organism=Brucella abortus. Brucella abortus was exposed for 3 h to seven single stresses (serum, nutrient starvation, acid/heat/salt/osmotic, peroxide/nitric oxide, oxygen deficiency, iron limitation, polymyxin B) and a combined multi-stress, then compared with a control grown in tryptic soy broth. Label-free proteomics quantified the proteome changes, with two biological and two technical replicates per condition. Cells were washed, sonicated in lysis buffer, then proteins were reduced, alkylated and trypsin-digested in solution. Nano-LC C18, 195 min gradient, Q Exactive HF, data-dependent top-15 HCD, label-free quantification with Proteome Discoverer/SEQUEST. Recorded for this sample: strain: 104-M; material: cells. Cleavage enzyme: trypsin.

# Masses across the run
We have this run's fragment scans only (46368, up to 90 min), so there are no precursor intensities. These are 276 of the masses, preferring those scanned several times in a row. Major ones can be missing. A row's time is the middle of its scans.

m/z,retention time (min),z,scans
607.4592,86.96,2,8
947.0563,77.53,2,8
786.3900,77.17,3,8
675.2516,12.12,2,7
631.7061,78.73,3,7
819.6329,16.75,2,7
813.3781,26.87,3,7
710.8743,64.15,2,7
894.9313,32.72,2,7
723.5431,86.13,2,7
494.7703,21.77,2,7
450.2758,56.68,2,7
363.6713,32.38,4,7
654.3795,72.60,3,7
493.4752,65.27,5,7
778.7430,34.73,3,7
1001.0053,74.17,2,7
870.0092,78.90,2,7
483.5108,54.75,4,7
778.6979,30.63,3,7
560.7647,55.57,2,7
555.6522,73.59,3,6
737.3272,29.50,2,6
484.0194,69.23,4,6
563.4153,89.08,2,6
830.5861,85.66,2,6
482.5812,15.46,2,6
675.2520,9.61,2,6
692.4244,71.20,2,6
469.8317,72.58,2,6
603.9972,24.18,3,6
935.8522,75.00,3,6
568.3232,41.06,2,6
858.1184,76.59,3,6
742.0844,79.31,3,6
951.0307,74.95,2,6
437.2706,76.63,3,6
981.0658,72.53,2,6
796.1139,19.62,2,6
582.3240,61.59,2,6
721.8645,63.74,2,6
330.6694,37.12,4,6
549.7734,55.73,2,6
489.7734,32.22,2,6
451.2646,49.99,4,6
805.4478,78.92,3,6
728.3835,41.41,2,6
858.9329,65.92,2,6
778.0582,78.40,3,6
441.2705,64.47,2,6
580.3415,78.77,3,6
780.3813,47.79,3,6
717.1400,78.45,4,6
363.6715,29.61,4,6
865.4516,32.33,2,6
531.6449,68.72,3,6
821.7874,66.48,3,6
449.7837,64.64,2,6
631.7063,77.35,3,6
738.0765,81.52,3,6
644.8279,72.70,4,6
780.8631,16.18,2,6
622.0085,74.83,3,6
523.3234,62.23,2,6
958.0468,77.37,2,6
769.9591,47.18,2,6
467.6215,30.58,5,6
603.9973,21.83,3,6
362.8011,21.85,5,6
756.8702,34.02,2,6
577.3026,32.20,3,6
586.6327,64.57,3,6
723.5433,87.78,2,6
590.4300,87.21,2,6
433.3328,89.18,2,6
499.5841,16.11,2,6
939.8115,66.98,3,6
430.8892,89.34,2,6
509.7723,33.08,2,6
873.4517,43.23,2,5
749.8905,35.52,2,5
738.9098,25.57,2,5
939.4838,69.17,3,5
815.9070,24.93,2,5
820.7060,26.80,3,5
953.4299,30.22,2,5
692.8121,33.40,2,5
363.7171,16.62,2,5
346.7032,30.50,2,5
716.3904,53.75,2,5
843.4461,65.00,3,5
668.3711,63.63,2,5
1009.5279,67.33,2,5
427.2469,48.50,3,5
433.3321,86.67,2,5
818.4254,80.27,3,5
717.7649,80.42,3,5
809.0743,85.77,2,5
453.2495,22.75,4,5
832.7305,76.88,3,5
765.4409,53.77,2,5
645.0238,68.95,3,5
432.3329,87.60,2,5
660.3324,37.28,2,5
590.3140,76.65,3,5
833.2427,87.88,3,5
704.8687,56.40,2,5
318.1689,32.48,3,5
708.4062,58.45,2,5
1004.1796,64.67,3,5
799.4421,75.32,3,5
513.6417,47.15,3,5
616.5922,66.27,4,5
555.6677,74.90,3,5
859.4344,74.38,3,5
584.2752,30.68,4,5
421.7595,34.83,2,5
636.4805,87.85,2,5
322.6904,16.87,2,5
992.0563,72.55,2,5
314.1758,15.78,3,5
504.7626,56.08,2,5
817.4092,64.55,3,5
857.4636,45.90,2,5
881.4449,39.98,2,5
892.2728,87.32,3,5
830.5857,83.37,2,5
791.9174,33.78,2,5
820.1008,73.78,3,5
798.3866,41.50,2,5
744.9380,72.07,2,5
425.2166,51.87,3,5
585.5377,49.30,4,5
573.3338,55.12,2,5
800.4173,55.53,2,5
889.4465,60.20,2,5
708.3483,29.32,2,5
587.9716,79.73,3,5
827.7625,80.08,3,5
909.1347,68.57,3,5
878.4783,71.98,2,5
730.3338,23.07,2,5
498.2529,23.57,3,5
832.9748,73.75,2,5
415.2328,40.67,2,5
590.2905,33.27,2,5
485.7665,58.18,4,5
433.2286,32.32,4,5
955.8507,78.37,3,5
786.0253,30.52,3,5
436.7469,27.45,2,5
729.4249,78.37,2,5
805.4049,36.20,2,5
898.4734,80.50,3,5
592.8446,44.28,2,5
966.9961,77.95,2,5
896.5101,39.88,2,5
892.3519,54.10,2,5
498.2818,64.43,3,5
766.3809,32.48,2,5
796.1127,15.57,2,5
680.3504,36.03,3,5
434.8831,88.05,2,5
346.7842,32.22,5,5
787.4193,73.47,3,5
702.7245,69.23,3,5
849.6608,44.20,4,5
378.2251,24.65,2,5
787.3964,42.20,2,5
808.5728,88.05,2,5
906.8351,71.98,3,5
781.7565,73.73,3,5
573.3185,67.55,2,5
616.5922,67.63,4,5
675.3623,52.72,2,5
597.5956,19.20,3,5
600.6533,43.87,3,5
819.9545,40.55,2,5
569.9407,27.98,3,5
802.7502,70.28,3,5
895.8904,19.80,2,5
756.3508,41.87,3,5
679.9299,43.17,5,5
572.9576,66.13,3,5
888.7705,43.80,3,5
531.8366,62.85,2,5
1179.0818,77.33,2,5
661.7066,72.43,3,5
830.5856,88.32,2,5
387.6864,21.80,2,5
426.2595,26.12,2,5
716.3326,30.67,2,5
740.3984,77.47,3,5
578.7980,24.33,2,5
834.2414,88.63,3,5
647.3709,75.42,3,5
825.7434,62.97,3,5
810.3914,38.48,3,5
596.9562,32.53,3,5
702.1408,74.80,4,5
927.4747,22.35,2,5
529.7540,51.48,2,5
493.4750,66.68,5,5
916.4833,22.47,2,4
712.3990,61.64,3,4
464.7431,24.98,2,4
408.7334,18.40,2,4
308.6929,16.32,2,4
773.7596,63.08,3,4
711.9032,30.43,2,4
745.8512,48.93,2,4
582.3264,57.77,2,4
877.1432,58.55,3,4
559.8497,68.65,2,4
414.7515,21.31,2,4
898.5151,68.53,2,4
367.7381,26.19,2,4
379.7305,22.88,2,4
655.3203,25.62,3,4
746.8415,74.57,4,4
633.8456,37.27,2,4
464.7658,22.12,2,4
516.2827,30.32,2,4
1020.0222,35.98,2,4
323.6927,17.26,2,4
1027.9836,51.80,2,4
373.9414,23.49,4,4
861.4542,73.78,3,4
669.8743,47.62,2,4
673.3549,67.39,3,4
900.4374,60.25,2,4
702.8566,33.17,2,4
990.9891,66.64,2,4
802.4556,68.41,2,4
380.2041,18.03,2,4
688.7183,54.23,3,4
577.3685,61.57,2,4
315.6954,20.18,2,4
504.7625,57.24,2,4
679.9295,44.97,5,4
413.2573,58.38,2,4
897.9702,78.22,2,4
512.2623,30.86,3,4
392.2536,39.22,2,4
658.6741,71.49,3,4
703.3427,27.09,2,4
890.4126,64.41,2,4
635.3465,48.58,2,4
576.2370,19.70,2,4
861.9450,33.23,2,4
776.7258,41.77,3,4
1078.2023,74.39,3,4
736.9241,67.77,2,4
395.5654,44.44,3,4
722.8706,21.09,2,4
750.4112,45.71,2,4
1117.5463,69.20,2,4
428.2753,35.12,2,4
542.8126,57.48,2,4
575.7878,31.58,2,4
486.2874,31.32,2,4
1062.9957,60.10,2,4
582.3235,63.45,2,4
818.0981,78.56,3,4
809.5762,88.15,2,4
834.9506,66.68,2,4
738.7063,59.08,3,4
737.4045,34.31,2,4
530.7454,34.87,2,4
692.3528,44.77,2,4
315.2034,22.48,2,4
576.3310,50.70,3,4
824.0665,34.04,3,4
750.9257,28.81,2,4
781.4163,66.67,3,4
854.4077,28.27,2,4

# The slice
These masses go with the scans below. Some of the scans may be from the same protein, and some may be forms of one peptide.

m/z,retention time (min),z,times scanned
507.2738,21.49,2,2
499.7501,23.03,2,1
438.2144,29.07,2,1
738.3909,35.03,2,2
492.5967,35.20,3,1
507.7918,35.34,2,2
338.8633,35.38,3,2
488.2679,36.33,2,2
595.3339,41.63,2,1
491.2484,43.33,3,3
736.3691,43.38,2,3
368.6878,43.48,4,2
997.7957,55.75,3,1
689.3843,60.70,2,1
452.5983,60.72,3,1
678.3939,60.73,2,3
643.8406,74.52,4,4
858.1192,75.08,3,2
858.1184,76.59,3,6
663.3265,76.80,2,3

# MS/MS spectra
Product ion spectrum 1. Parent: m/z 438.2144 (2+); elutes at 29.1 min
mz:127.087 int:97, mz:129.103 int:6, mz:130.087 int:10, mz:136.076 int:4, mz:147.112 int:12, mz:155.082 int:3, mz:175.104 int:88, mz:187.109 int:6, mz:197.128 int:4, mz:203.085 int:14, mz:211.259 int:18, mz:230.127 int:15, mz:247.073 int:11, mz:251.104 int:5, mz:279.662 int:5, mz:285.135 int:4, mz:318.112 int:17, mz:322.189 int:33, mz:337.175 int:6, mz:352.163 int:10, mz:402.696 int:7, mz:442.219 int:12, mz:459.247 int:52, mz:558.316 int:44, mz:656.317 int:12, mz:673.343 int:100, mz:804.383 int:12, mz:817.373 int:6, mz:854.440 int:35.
Peptide candidates:
- AMDVHFR | 0.99
Peak identities: 203.085 is b(2), 247.073 is MD internal, 279.662 is y(4)++, 285.135 is HF internal, 318.112 is b(3), 322.189 is y(2), 337.175 is y(5)++, 352.163 is DVH internal, 402.696 is y(6)++, 442.219 is y(3)-NH3, 459.247 is y(3), 558.316 is y(4), 656.317 is y(5)-NH3, 673.343 is y(5), 804.383 is y(6)

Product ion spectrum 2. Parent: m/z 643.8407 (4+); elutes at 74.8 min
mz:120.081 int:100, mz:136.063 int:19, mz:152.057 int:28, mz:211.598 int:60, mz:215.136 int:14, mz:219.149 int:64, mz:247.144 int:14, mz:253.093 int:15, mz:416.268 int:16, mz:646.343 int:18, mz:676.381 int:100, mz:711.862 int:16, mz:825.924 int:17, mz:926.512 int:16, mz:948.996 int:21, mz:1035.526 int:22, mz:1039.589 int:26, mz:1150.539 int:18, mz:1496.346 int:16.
Peptide candidates:
- VFSGNRPSLTLIHDMLDPYALGR | 0.60
Peak identities: 120.081 is imm(F), 219.149 is a(2), 247.144 is b(2), 253.093 is HD internal, 416.268 is y(4), 676.381 is y(6), 825.924 is b(15)-H2O++, 948.996 is b(17)++, 1035.526 is y(9), 1150.539 is y(10)

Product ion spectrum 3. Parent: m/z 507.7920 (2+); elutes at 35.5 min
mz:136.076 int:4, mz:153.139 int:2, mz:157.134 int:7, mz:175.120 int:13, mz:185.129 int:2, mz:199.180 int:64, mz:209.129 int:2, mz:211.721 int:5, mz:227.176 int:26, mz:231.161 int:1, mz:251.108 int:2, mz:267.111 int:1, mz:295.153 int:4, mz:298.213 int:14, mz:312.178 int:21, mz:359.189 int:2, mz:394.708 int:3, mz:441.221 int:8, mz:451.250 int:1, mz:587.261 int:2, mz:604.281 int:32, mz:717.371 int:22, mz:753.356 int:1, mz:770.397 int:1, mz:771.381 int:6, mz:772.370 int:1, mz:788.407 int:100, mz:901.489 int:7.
Peptide candidates:
- LIALYEHR | 0.99
Peak identities: 136.076 is imm(Y), 157.134 is IA-CO internal, 175.120 is y(1), 185.129 is IA internal, 199.180 is a(2), 227.176 is b(2), 267.111 is EH internal, 295.153 is y(2)-NH3, 298.213 is b(3), 312.178 is y(2), 359.189 is y(5)++, 394.708 is y(6)++, 441.221 is y(3), 451.250 is y(7)++, 587.261 is y(4)-NH3, 604.281 is y(4), 717.371 is y(5), 770.397 is y(6)-H2O, 771.381 is y(6)-NH3, 788.407 is y(6), 901.489 is y(7)

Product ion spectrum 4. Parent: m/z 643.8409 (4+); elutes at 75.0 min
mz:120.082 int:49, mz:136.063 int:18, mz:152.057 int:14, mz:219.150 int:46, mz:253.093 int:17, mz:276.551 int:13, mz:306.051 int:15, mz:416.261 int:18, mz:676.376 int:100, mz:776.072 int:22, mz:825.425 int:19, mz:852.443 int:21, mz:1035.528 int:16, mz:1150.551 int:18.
Peptide candidates:
- VFSGNRPSLTLIHDMLDPYALGR | 0.60
Peak identities: 120.082 is imm(F), 219.150 is a(2), 253.093 is HD internal, 416.261 is y(4), 676.376 is y(6), 776.072 is y(21)+++, 1035.528 is y(9), 1150.551 is y(10)

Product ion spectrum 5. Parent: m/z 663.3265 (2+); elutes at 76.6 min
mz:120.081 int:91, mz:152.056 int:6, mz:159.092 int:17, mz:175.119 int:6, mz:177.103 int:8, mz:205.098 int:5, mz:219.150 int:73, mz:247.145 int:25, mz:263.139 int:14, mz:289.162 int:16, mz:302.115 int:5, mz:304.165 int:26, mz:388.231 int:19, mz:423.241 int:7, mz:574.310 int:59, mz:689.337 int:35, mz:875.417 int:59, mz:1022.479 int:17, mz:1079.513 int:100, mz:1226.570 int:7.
Peptide candidates:
- VFGFWDWVGGR | 0.99
Peak identities: 120.081 is imm(F), 159.092 is imm(W), 175.119 is y(1), 177.103 is FG-CO internal, 205.098 is FG internal, 219.150 is a(2), 247.145 is b(2), 289.162 is y(3), 302.115 is WD internal, 304.165 is b(3), 388.231 is y(4), 574.310 is y(5), 689.337 is y(6), 875.417 is y(7), 1022.479 is y(8), 1079.513 is y(9), 1226.570 is y(10)

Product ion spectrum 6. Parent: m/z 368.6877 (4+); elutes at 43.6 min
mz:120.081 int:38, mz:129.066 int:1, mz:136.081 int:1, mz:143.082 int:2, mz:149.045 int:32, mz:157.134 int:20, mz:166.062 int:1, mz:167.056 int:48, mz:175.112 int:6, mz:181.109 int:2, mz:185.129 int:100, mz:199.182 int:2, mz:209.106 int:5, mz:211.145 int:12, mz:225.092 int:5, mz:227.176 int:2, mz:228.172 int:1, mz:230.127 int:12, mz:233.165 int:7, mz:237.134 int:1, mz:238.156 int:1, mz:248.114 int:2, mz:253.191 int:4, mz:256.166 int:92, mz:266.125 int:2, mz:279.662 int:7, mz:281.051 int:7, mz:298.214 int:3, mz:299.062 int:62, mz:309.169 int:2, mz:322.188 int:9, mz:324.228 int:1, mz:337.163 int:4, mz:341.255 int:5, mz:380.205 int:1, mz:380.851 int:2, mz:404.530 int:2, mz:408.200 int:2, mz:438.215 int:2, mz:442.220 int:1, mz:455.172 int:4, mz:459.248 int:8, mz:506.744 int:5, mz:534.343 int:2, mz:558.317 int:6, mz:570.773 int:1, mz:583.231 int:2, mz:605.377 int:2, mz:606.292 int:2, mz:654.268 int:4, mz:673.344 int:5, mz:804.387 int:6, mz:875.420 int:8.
Relative to scan 1, the neutral mass is about 596.31 Da heavier. Shared peaks include that scan's y(2), y(3), y(4), y(4)++, y(5) and y(6).
Peptide candidates:
- FLAGAHAMDVHFR | 0.99
Peak identities: 120.081 is imm(F), 230.127 is y(3)++, 233.165 is a(2), 266.125 is GAH internal, 279.662 is y(4)++, 322.188 is y(2), 337.163 is AGAH internal, 380.851 is y(10)+++, 404.530 is y(11)+++, 438.215 is y(7)++, 455.172 is HAMD internal, 459.248 is y(3), 506.744 is y(8)++, 558.317 is y(4), 570.773 is y(10)++, 606.292 is y(11)++, 673.344 is y(5), 804.387 is y(6), 875.420 is y(7)

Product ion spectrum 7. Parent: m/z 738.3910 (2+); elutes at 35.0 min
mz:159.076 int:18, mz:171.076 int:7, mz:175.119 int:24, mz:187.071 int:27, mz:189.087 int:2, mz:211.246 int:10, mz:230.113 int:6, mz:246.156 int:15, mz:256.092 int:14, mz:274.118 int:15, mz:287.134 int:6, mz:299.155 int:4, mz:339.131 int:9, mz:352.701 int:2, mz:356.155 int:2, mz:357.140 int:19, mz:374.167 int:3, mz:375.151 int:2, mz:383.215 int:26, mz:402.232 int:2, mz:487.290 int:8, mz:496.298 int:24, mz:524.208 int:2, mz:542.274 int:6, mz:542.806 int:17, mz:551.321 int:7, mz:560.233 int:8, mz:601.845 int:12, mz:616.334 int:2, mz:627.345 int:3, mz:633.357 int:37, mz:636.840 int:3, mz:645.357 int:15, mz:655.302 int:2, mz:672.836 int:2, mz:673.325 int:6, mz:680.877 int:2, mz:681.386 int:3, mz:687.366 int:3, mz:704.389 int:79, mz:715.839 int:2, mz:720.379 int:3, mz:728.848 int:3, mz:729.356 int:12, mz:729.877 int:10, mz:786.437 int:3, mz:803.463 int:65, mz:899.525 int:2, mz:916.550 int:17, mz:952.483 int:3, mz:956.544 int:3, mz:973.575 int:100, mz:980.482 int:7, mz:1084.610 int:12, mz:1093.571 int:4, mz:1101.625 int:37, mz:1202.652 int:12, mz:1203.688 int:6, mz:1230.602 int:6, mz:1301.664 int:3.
Peptide candidates:
- DASTQGLVAHLHAR | 0.99
Peak identities: 159.076 is a(2), 171.076 is ST-H2O internal, 175.119 is y(1), 187.071 is b(2), 189.087 is ST internal, 230.113 is TQ internal, 246.156 is y(2), 256.092 is b(3)-H2O, 287.134 is TQG internal, 357.140 is b(4)-H2O, 374.167 is STQG internal, 375.151 is b(4), 383.215 is y(3), 402.232 is y(7)++, 487.290 is y(9)++, 496.298 is y(4), 542.806 is y(10)-NH3++, 551.321 is y(10)++, 560.233 is b(6), 601.845 is y(11)++, 616.334 is y(5)-NH3, 633.357 is y(5), 636.840 is y(12)-NH3++, 645.357 is y(12)++, 655.302 is b(7)-H2O, 673.325 is b(7), 680.877 is y(13)++, 687.366 is y(6)-NH3, 704.389 is y(6), 729.877 is p-NH3++, 786.437 is y(7)-NH3, 803.463 is y(7), 899.525 is y(8)-NH3, 916.550 is y(8), 952.483 is a(10), 956.544 is y(9)-NH3, 973.575 is y(9), 980.482 is b(10), 1084.610 is y(10)-NH3, 1093.571 is b(11), 1101.625 is y(10), 1301.664 is b(13)

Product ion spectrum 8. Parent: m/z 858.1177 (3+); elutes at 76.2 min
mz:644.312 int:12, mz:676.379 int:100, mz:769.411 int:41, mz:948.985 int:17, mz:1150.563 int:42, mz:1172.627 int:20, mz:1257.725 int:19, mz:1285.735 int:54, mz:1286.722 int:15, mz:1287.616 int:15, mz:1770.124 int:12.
Peptide candidates:
- VFSGNRPSLTLIHDMLDPYALGR | 0.60
Peak identities: 644.312 is y(11)++, 676.379 is y(6), 769.411 is b(14)++, 948.985 is b(17)++, 1150.563 is y(10), 1285.735 is b(12), 1287.616 is y(11)

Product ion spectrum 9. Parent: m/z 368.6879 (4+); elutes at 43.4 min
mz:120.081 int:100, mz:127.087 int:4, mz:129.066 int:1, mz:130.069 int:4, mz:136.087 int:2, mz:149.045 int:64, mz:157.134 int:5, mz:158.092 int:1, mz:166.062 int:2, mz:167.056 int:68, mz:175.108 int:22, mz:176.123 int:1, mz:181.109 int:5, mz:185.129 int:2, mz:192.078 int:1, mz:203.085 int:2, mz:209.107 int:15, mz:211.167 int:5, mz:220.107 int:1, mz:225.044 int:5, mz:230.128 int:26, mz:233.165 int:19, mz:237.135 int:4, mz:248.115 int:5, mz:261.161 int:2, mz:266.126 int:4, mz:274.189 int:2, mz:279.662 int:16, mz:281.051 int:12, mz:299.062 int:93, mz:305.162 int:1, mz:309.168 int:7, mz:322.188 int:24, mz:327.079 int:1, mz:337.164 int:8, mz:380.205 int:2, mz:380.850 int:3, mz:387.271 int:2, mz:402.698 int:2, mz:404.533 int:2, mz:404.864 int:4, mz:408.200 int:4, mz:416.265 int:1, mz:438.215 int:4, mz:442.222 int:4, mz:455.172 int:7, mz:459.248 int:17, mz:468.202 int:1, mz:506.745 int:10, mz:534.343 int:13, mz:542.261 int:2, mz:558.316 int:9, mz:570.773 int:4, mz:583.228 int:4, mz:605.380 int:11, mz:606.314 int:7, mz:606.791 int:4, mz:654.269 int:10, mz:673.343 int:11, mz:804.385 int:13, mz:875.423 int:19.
The same precursor as scan 6 and at about the same time. Shared peaks include scan 6's y(5), y(6), y(7), y(7)++, y(8)++, y(10)++, y(10)+++ and y(11)+++.
Peptide candidates:
- FLAGAHAMDVHFR | 0.99
Peak identities: 120.081 is imm(F), 129.066 is AG internal, 157.134 is LA-CO internal, 158.092 is y(1)-NH3, 185.129 is LA internal, 203.085 is AM internal, 230.128 is y(3)++, 233.165 is a(2), 237.135 is VH internal, 261.161 is b(2), 266.126 is GAH internal, 279.662 is y(4)++, 305.162 is y(2)-NH3, 322.188 is y(2), 337.164 is AGAH internal, 380.850 is y(10)+++, 402.698 is y(6)++, 404.533 is y(11)+++, 438.215 is y(7)++, 442.222 is y(12)+++, 455.172 is HAMD internal, 459.248 is y(3), 506.745 is y(8)++, 542.261 is y(9)++, 558.316 is y(4), 570.773 is y(10)++, 673.343 is y(5), 804.385 is y(6), 875.423 is y(7)

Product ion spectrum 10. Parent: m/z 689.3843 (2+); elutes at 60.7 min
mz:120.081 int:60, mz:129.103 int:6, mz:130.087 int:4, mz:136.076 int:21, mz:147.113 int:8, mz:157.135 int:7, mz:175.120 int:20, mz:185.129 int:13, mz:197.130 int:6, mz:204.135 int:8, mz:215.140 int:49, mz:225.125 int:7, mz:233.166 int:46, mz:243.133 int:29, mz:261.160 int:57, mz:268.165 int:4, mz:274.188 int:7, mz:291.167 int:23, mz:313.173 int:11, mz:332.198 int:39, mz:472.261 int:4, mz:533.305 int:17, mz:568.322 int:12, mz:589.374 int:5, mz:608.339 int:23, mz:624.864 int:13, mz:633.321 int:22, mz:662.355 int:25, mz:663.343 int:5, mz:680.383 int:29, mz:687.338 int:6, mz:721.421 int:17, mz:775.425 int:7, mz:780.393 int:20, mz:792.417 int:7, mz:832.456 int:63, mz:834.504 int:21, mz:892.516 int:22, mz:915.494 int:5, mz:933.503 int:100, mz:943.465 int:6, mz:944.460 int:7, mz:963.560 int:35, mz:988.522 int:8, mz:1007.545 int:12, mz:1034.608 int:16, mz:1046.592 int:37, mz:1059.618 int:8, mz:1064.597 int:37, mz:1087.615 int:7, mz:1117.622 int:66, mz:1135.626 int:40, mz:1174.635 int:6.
Peptide candidates: not identified

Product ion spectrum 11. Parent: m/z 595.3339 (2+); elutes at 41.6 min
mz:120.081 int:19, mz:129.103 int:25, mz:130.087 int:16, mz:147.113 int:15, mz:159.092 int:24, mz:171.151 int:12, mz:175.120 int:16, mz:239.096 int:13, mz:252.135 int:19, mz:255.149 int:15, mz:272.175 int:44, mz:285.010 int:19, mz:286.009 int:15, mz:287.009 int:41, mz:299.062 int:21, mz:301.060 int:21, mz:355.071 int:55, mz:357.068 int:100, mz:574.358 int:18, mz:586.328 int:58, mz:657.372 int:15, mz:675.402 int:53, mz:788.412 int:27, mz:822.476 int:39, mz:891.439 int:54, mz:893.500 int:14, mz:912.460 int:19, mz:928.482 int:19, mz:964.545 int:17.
Peptide candidates: no reliable match

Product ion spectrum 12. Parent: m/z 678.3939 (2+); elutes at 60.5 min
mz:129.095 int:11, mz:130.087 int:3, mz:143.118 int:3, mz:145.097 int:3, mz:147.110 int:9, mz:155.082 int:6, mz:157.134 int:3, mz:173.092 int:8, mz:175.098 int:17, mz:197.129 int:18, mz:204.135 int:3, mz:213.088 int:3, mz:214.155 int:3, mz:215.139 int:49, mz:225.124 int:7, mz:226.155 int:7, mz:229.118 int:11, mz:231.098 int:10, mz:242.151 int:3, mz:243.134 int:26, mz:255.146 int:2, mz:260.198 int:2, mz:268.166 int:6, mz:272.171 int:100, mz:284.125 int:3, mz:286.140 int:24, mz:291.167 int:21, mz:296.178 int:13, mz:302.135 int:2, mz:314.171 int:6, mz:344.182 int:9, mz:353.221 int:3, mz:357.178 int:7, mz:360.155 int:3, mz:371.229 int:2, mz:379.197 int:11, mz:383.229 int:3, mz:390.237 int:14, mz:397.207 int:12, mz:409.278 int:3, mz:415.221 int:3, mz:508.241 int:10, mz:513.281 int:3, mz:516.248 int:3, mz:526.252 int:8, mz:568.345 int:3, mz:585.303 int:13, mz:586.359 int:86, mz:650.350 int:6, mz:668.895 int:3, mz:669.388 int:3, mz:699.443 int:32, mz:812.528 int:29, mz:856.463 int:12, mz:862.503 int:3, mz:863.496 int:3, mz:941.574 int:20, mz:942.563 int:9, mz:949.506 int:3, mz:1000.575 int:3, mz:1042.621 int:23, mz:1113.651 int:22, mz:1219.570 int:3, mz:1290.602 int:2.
Peptide candidates:
- ELATELLPVVSGK | 0.99
Peak identities: 130.087 is y(1)-NH3, 145.097 is AT-CO internal, 155.082 is AT-H2O internal, 173.092 is AT internal, 197.129 is PV internal, 204.135 is y(2), 213.088 is TE-H2O internal, 215.139 is a(2), 225.124 is b(2)-H2O, 231.098 is TE internal, 243.134 is b(2), 284.125 is ATE-H2O internal, 291.167 is y(3), 302.135 is ATE internal, 314.171 is b(3), 344.182 is TEL internal, 383.229 is PVVS internal, 390.237 is y(4), 397.207 is b(4)-H2O, 415.221 is b(4), 526.252 is b(5)-H2O, 568.345 is y(6)-H2O, 586.359 is y(6), 669.388 is p-H2O++, 699.443 is y(7), 812.528 is y(8), 941.574 is y(9), 1042.621 is y(10), 1113.651 is y(11)

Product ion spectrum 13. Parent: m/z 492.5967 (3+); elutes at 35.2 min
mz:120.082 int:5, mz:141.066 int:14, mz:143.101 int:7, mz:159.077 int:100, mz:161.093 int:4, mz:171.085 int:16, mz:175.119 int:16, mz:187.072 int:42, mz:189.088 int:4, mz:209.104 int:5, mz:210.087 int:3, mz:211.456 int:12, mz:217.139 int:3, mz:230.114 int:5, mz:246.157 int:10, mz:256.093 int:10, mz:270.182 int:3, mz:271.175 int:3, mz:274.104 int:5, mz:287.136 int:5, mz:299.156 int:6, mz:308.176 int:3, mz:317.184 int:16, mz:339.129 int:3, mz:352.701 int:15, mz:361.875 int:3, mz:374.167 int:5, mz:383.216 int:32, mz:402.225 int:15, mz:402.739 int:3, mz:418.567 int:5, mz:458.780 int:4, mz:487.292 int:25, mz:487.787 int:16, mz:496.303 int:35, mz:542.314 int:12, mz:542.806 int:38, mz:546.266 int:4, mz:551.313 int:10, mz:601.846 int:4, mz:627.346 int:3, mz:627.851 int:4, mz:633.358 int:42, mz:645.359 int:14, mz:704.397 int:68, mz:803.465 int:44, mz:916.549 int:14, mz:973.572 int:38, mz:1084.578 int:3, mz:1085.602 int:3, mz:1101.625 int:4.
Same neutral mass as scan 7, in a different charge state and at about the same time. Shared peaks include that scan's y(7), y(8), y(9), y(9)++, y(10), y(10)++, y(11)++ and y(12)++.
Peptide candidates:
- DASTQGLVAHLHAR | 0.99
Peak identities: 159.077 is a(2), 161.093 is ST-CO internal, 175.119 is y(1), 187.072 is b(2), 189.088 is ST internal, 209.104 is AH internal, 230.114 is TQ internal, 246.157 is y(2), 256.093 is b(3)-H2O, 270.182 is GLV internal, 274.104 is b(3), 287.136 is TQG internal, 317.184 is y(5)++, 352.701 is y(6)++, 374.167 is STQG internal, 383.216 is y(3), 458.780 is y(8)++, 487.292 is y(9)++, 496.303 is y(4), 542.806 is y(10)-NH3++, 551.313 is y(10)++, 601.846 is y(11)++, 633.358 is y(5), 645.359 is y(12)++, 704.397 is y(6), 803.465 is y(7), 916.549 is y(8), 973.572 is y(9), 1101.625 is y(10)

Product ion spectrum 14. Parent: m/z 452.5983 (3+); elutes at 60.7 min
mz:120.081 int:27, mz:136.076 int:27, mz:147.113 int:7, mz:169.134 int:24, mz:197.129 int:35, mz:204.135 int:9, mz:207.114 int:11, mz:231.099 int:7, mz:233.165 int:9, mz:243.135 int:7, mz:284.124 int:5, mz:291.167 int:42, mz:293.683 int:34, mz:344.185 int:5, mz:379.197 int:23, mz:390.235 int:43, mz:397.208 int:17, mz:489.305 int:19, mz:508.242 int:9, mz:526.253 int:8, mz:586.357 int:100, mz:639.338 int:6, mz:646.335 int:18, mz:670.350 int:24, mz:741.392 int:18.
The same neutral mass as scan 12, in a different charge state and at about the same time. The peaks in common include scan 12's b(2), y(2), y(3), y(4) and y(6).
Peptide candidates:
- ELATELLPVVSGK | 0.99
Peak identities: 147.113 is y(1), 169.134 is PV-CO internal, 197.129 is PV internal, 204.135 is y(2), 231.099 is TE internal, 243.135 is b(2), 291.167 is y(3), 293.683 is y(6)++, 344.185 is TEL internal, 390.235 is y(4), 397.208 is b(4)-H2O, 489.305 is y(5), 526.253 is b(5)-H2O, 586.357 is y(6), 639.338 is b(6)-H2O

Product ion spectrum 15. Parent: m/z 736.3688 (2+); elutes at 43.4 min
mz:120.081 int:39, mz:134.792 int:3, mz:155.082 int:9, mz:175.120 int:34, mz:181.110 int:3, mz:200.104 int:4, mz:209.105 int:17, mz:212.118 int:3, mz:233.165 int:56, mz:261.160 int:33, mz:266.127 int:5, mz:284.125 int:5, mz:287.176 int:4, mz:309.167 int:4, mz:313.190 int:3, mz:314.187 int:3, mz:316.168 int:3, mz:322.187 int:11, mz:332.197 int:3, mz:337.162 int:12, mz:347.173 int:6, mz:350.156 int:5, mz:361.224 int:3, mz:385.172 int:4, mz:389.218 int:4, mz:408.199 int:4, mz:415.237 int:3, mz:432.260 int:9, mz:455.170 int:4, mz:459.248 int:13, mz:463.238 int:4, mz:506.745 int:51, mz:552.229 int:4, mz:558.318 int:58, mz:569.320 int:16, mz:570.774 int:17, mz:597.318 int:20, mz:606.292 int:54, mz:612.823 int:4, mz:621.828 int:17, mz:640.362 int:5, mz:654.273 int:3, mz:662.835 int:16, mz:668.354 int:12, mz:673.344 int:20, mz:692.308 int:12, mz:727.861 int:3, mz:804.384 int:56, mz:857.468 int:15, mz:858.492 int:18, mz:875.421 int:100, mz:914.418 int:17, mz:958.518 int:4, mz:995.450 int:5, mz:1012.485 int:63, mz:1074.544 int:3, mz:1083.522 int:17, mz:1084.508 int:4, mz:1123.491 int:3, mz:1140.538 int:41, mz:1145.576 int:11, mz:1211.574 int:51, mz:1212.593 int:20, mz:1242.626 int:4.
Same neutral mass as scan 9, in a different charge state and at about the same time. The peaks in common include scan 9's y(2), y(3), y(4), y(5), y(6), y(7), y(8)++ and y(10)++.
Peptide candidates:
- FLAGAHAMDVHFR | 0.99
Peak identities: 120.081 is imm(F), 175.120 is y(1), 181.110 is AH-CO internal, 200.104 is AGA internal, 209.105 is AH internal, 233.165 is a(2), 261.160 is b(2), 266.127 is GAH internal, 313.190 is LAGA internal, 314.187 is b(3)-H2O, 322.187 is y(2), 332.197 is b(3), 337.162 is AGAH internal, 361.224 is a(4), 389.218 is b(4), 455.170 is HAMD internal, 459.248 is y(3), 506.745 is y(8)++, 558.318 is y(4), 569.320 is a(6), 570.774 is y(10)++, 597.318 is b(6), 606.292 is y(11)++, 640.362 is a(7), 662.835 is y(12)++, 668.354 is b(7), 673.344 is y(5), 727.861 is p-NH3++, 804.384 is y(6), 875.421 is y(7), 914.418 is b(9), 995.450 is y(8)-NH3, 1012.485 is y(8), 1083.522 is y(9), 1140.538 is y(10), 1211.574 is y(11)

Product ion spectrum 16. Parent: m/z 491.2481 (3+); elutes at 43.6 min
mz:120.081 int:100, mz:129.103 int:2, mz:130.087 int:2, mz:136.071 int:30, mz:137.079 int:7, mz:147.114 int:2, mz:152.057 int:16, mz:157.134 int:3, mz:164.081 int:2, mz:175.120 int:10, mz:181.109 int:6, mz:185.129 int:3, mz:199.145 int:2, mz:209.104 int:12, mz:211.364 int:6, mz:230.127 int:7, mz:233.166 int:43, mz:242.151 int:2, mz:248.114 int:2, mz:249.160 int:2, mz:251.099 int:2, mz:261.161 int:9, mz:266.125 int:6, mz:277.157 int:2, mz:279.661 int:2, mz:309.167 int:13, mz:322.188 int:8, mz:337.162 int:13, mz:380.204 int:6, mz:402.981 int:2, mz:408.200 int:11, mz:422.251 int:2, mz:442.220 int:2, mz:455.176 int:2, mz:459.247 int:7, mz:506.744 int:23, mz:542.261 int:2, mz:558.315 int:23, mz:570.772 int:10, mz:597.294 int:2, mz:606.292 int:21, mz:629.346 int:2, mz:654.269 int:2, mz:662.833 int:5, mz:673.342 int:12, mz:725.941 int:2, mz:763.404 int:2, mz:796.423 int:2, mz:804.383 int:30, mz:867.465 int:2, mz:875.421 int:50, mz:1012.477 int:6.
Same neutral mass as scan 9, in a different charge state and at about the same time. Recurring here: that scan's y(4), y(4)++, y(5), y(6), y(7), y(8)++, y(9)++ and y(10)++.
Peptide candidates:
- FLAGAHAMDVHFR | 0.99
Peak identities: 120.081 is imm(F), 157.134 is LA-CO internal, 175.120 is y(1), 181.109 is AH-CO internal, 185.129 is LA internal, 209.104 is AH internal, 230.127 is y(3)++, 233.166 is a(2), 242.151 is LAG internal, 261.161 is b(2), 266.125 is GAH internal, 279.661 is y(4)++, 322.188 is y(2), 337.162 is AGAH internal, 442.220 is y(3)-NH3, 459.247 is y(3), 506.744 is y(8)++, 542.261 is y(9)++, 558.315 is y(4), 570.772 is y(10)++, 606.292 is y(11)++, 662.833 is y(12)++, 673.342 is y(5), 804.383 is y(6), 875.421 is y(7), 1012.477 is y(8)

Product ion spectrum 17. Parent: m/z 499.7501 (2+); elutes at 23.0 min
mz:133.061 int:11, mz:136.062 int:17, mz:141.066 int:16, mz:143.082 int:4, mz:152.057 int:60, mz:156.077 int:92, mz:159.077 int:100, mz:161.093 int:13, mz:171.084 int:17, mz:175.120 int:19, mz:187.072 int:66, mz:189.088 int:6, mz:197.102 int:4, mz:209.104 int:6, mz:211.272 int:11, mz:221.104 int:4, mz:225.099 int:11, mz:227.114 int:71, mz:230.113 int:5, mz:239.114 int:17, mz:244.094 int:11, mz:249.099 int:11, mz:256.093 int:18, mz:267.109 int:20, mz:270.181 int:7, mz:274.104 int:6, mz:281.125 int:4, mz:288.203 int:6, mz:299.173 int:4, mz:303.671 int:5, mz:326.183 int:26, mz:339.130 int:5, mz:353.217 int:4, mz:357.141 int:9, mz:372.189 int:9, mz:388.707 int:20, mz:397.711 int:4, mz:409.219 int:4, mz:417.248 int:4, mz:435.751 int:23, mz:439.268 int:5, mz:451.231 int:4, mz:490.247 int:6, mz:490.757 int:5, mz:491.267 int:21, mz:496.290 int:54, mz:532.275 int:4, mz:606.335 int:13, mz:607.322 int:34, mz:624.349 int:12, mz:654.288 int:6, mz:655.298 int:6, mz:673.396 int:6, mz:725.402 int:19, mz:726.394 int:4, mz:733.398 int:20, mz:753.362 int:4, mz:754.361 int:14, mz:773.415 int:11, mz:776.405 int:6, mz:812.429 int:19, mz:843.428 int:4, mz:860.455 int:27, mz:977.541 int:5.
Against scan 7, this peptide measures about 477.28 Da lighter. Shared peaks include scan 7's b(2). Moved by the same mass: that scan's y(5) to 156.077 (y(1) here), y(6) to 227.114 (y(2) here), y(7) to 326.183 (y(3) here), y(8) to 439.268 (y(4) here), y(9) to 496.290 (y(5) here).
Peptide candidates:
- DASTQGLVAH | 0.99
Peak identities: 156.077 is y(1), 159.077 is a(2), 161.093 is ST-CO internal, 187.072 is b(2), 189.088 is ST internal, 209.104 is y(2)-H2O, 227.114 is y(2), 230.113 is TQ internal, 256.093 is b(3)-H2O, 270.181 is GLV internal, 274.104 is b(3), 299.173 is QGL internal, 326.183 is y(3), 357.141 is b(4)-H2O, 397.711 is y(8)-H2O++, 439.268 is y(4), 496.290 is y(5), 607.322 is y(6)-NH3, 624.349 is y(6), 725.402 is y(7), 812.429 is y(8), 843.428 is b(9)

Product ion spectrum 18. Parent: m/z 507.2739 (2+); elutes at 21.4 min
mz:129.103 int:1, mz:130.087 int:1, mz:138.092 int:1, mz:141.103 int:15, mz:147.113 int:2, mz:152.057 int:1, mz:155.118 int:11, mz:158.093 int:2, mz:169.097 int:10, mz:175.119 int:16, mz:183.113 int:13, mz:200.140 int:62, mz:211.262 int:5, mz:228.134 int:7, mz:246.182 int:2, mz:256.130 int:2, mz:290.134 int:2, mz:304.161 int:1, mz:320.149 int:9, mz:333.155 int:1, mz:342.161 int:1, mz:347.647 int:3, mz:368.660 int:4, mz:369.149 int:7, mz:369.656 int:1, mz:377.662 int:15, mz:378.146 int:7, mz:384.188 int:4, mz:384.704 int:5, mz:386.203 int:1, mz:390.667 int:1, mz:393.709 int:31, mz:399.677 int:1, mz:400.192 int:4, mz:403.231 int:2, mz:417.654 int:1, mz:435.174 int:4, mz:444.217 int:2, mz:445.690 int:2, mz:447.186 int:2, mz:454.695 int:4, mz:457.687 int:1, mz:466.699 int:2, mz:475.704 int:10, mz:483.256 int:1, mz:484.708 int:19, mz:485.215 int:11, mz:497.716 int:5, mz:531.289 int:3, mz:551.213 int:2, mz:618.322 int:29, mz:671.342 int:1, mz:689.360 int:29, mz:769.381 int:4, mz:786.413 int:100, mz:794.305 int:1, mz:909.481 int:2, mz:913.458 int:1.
Peptide candidates:
- NLPASQVER | 0.99
Peak identities: 141.103 is PA-CO internal, 158.093 is y(1)-NH3, 169.097 is PA internal, 175.119 is y(1), 200.140 is a(2), 228.134 is b(2), 256.130 is PAS internal, 304.161 is y(2), 384.188 is PASQ internal, 384.704 is y(7)-H2O++, 386.203 is y(3)-NH3, 393.709 is y(7)++, 403.231 is y(3), 483.256 is b(5), 531.289 is y(4), 618.322 is y(5), 671.342 is y(6)-H2O, 689.360 is y(6), 769.381 is y(7)-NH3, 786.413 is y(7)

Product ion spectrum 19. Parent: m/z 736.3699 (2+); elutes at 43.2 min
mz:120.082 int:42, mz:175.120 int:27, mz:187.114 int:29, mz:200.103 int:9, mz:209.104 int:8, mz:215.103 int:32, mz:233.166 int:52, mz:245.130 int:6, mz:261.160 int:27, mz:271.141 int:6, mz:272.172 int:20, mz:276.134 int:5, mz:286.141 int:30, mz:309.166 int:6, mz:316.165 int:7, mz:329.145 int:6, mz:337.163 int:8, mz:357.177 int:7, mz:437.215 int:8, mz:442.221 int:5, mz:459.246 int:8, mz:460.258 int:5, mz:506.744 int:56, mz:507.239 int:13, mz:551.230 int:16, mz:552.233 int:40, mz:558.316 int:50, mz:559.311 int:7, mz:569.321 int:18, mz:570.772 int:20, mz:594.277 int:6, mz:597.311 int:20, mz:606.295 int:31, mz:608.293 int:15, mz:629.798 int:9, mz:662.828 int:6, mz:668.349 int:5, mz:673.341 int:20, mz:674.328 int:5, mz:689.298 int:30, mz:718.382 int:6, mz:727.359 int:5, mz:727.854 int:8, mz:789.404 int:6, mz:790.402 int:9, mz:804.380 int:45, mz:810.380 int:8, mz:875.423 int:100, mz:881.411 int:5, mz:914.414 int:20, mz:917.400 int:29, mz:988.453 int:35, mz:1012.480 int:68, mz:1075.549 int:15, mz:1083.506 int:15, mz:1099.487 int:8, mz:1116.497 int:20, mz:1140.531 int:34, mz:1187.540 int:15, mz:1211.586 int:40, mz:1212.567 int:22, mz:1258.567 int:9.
Same precursor as scan 15 and at about the same time. The peaks in common include that scan's y(8), y(8)++, y(9), y(10), y(10)++, y(11), y(11)++ and y(12)++.
Peptide candidates:
- FLAGAHAMDVHFR | 0.99
Peak identities: 120.082 is imm(F), 175.120 is y(1), 200.103 is AGA internal, 209.104 is AH internal, 215.103 is DV internal, 233.166 is a(2), 261.160 is b(2), 337.163 is AGAH internal, 442.221 is y(3)-NH3, 459.246 is y(3), 460.258 is b(5), 506.744 is y(8)++, 507.239 is b(10)++, 558.316 is y(4), 569.321 is a(6), 570.772 is y(10)++, 597.311 is b(6), 606.295 is y(11)++, 662.828 is y(12)++, 668.349 is b(7), 673.341 is y(5), 727.359 is p-H2O++, 727.854 is p-NH3++, 804.380 is y(6), 875.423 is y(7), 914.414 is b(9), 1012.480 is y(8), 1083.506 is y(9), 1140.531 is y(10), 1211.586 is y(11)

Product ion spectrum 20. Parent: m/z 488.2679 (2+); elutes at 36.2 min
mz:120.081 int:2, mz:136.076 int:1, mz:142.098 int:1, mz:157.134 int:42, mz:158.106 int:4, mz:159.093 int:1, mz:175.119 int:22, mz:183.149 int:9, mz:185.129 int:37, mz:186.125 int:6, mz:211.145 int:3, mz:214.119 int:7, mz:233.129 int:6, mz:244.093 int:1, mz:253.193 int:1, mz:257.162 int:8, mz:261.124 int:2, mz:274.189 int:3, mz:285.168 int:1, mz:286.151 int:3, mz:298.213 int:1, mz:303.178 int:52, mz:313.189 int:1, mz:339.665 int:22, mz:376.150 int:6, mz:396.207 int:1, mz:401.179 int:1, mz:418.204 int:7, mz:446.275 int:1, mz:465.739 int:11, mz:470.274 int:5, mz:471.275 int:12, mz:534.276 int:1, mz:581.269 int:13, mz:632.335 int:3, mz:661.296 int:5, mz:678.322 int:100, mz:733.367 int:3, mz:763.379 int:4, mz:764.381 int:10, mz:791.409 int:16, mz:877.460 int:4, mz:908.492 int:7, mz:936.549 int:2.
Peptide candidates:
- AIIPYDQR | 0.99
Peak identities: 136.076 is imm(Y), 157.134 is a(2), 175.119 is y(1), 183.149 is IP-CO internal, 185.129 is b(2), 211.145 is IP internal, 233.129 is PY-CO internal, 244.093 is DQ internal, 261.124 is PY internal, 285.168 is y(2)-H2O, 286.151 is y(2)-NH3, 298.213 is b(3), 303.178 is y(2), 339.665 is y(5)++, 376.150 is PYD internal, 396.207 is y(6)++, 401.179 is y(3)-NH3, 418.204 is y(3), 581.269 is y(4), 661.296 is y(5)-NH3, 678.322 is y(5), 791.409 is y(6)

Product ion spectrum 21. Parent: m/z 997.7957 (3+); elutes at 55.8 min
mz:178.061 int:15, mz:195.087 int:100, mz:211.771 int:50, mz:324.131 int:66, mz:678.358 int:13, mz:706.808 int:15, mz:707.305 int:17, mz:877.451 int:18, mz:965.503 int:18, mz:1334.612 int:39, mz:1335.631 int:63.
Peptide candidates:
- GHEPTLDHQHEMLMANC[+57.0215]LAQSEALMK | 0.60
Peak identities: 195.087 is b(2), 324.131 is b(3), 678.358 is y(6), 706.808 is b(12)++, 707.305 is b(12)++ M+1, 877.451 is y(8), 1334.612 is y(23)++, 1335.631 is y(12)

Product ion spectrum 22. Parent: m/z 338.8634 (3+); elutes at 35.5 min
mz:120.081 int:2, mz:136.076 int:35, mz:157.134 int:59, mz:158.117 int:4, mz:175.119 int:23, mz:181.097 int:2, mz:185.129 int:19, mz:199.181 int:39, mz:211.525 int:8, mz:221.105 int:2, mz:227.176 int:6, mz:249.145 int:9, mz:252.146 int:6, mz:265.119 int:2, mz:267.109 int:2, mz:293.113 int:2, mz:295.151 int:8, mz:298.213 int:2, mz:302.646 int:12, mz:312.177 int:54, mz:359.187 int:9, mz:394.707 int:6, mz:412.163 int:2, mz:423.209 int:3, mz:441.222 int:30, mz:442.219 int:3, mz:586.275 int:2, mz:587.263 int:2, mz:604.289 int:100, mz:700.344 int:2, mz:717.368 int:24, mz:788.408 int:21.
Same neutral mass as scan 3, at another charge and at about the same time. The peaks in common include scan 3's y(1), y(2), y(3), y(4), y(5), y(5)++, y(6) and y(6)++.
Peptide candidates:
- LIALYEHR | 0.99
Peak identities: 136.076 is imm(Y), 157.134 is IA-CO internal, 175.119 is y(1), 185.129 is IA internal, 199.181 is a(2), 227.176 is b(2), 265.119 is YE-CO internal, 267.109 is EH internal, 293.113 is YE internal, 295.151 is y(2)-NH3, 298.213 is b(3), 302.646 is y(4)++, 312.177 is y(2), 359.187 is y(5)++, 394.707 is y(6)++, 423.209 is y(3)-H2O, 441.222 is y(3), 586.275 is y(4)-H2O, 587.263 is y(4)-NH3, 604.289 is y(4), 700.344 is y(5)-NH3, 717.368 is y(5), 788.408 is y(6)

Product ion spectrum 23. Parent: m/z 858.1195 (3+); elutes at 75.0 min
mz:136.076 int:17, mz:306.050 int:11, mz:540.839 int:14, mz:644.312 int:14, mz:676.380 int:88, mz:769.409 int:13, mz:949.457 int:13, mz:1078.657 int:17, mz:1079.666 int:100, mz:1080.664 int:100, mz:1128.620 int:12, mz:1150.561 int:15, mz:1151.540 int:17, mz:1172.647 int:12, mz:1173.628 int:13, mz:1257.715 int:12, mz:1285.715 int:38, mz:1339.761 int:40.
Peptide candidates:
- VFSGNRPSLTLIHDMLDPYALGR | 0.60
Peak identities: 136.076 is imm(Y), 644.312 is y(11)++, 676.380 is y(6), 769.409 is b(14)++, 1150.561 is y(10), 1172.647 is b(11), 1285.715 is b(12)

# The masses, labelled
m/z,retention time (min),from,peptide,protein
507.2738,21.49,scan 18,NLPASQVER,pgi
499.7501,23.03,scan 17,DASTQGLVAH,pgi
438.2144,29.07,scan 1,AMDVHFR,pgi
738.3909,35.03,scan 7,DASTQGLVAHLHAR,pgi
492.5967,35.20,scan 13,DASTQGLVAHLHAR,pgi
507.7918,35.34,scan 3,LIALYEHR,pgi
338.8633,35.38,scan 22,LIALYEHR,pgi
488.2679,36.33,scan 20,AIIPYDQR,pgi
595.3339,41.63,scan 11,not assigned,-
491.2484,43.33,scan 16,FLAGAHAMDVHFR,pgi
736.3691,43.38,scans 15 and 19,FLAGAHAMDVHFR,pgi
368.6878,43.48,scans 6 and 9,FLAGAHAMDVHFR,pgi
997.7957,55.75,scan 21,GHEPTLDHQHEMLMANC[+57.0215]LAQSEALMK (uncertain),"pgi, if the peptide is right"
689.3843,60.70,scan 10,not assigned,-
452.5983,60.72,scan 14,ELATELLPVVSGK,pgi
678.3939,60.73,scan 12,ELATELLPVVSGK,pgi
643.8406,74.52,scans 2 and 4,VFSGNRPSLTLIHDMLDPYALGR (uncertain),"pgi, if the peptide is right"
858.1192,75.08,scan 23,VFSGNRPSLTLIHDMLDPYALGR (uncertain),"pgi, if the peptide is right"
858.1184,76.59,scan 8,VFSGNRPSLTLIHDMLDPYALGR (uncertain),"pgi, if the peptide is right"
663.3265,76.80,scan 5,VFGFWDWVGGR,pgi

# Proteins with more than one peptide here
- Scans 1, 3, 5, 6, 7, 9, 12, 13, 14, 15, 16, 17, 18, 19, 20 and 22: 9 peptides of Glucose-6-phosphate isomerase (pgi, Q57F73). These scans cover residues 258-268, 291-303, 332-339, 447-455, 484-491, 514-526 and 533-546 of its 549 residues. Scans 2, 4, 8, 21 and 23 may belong here too.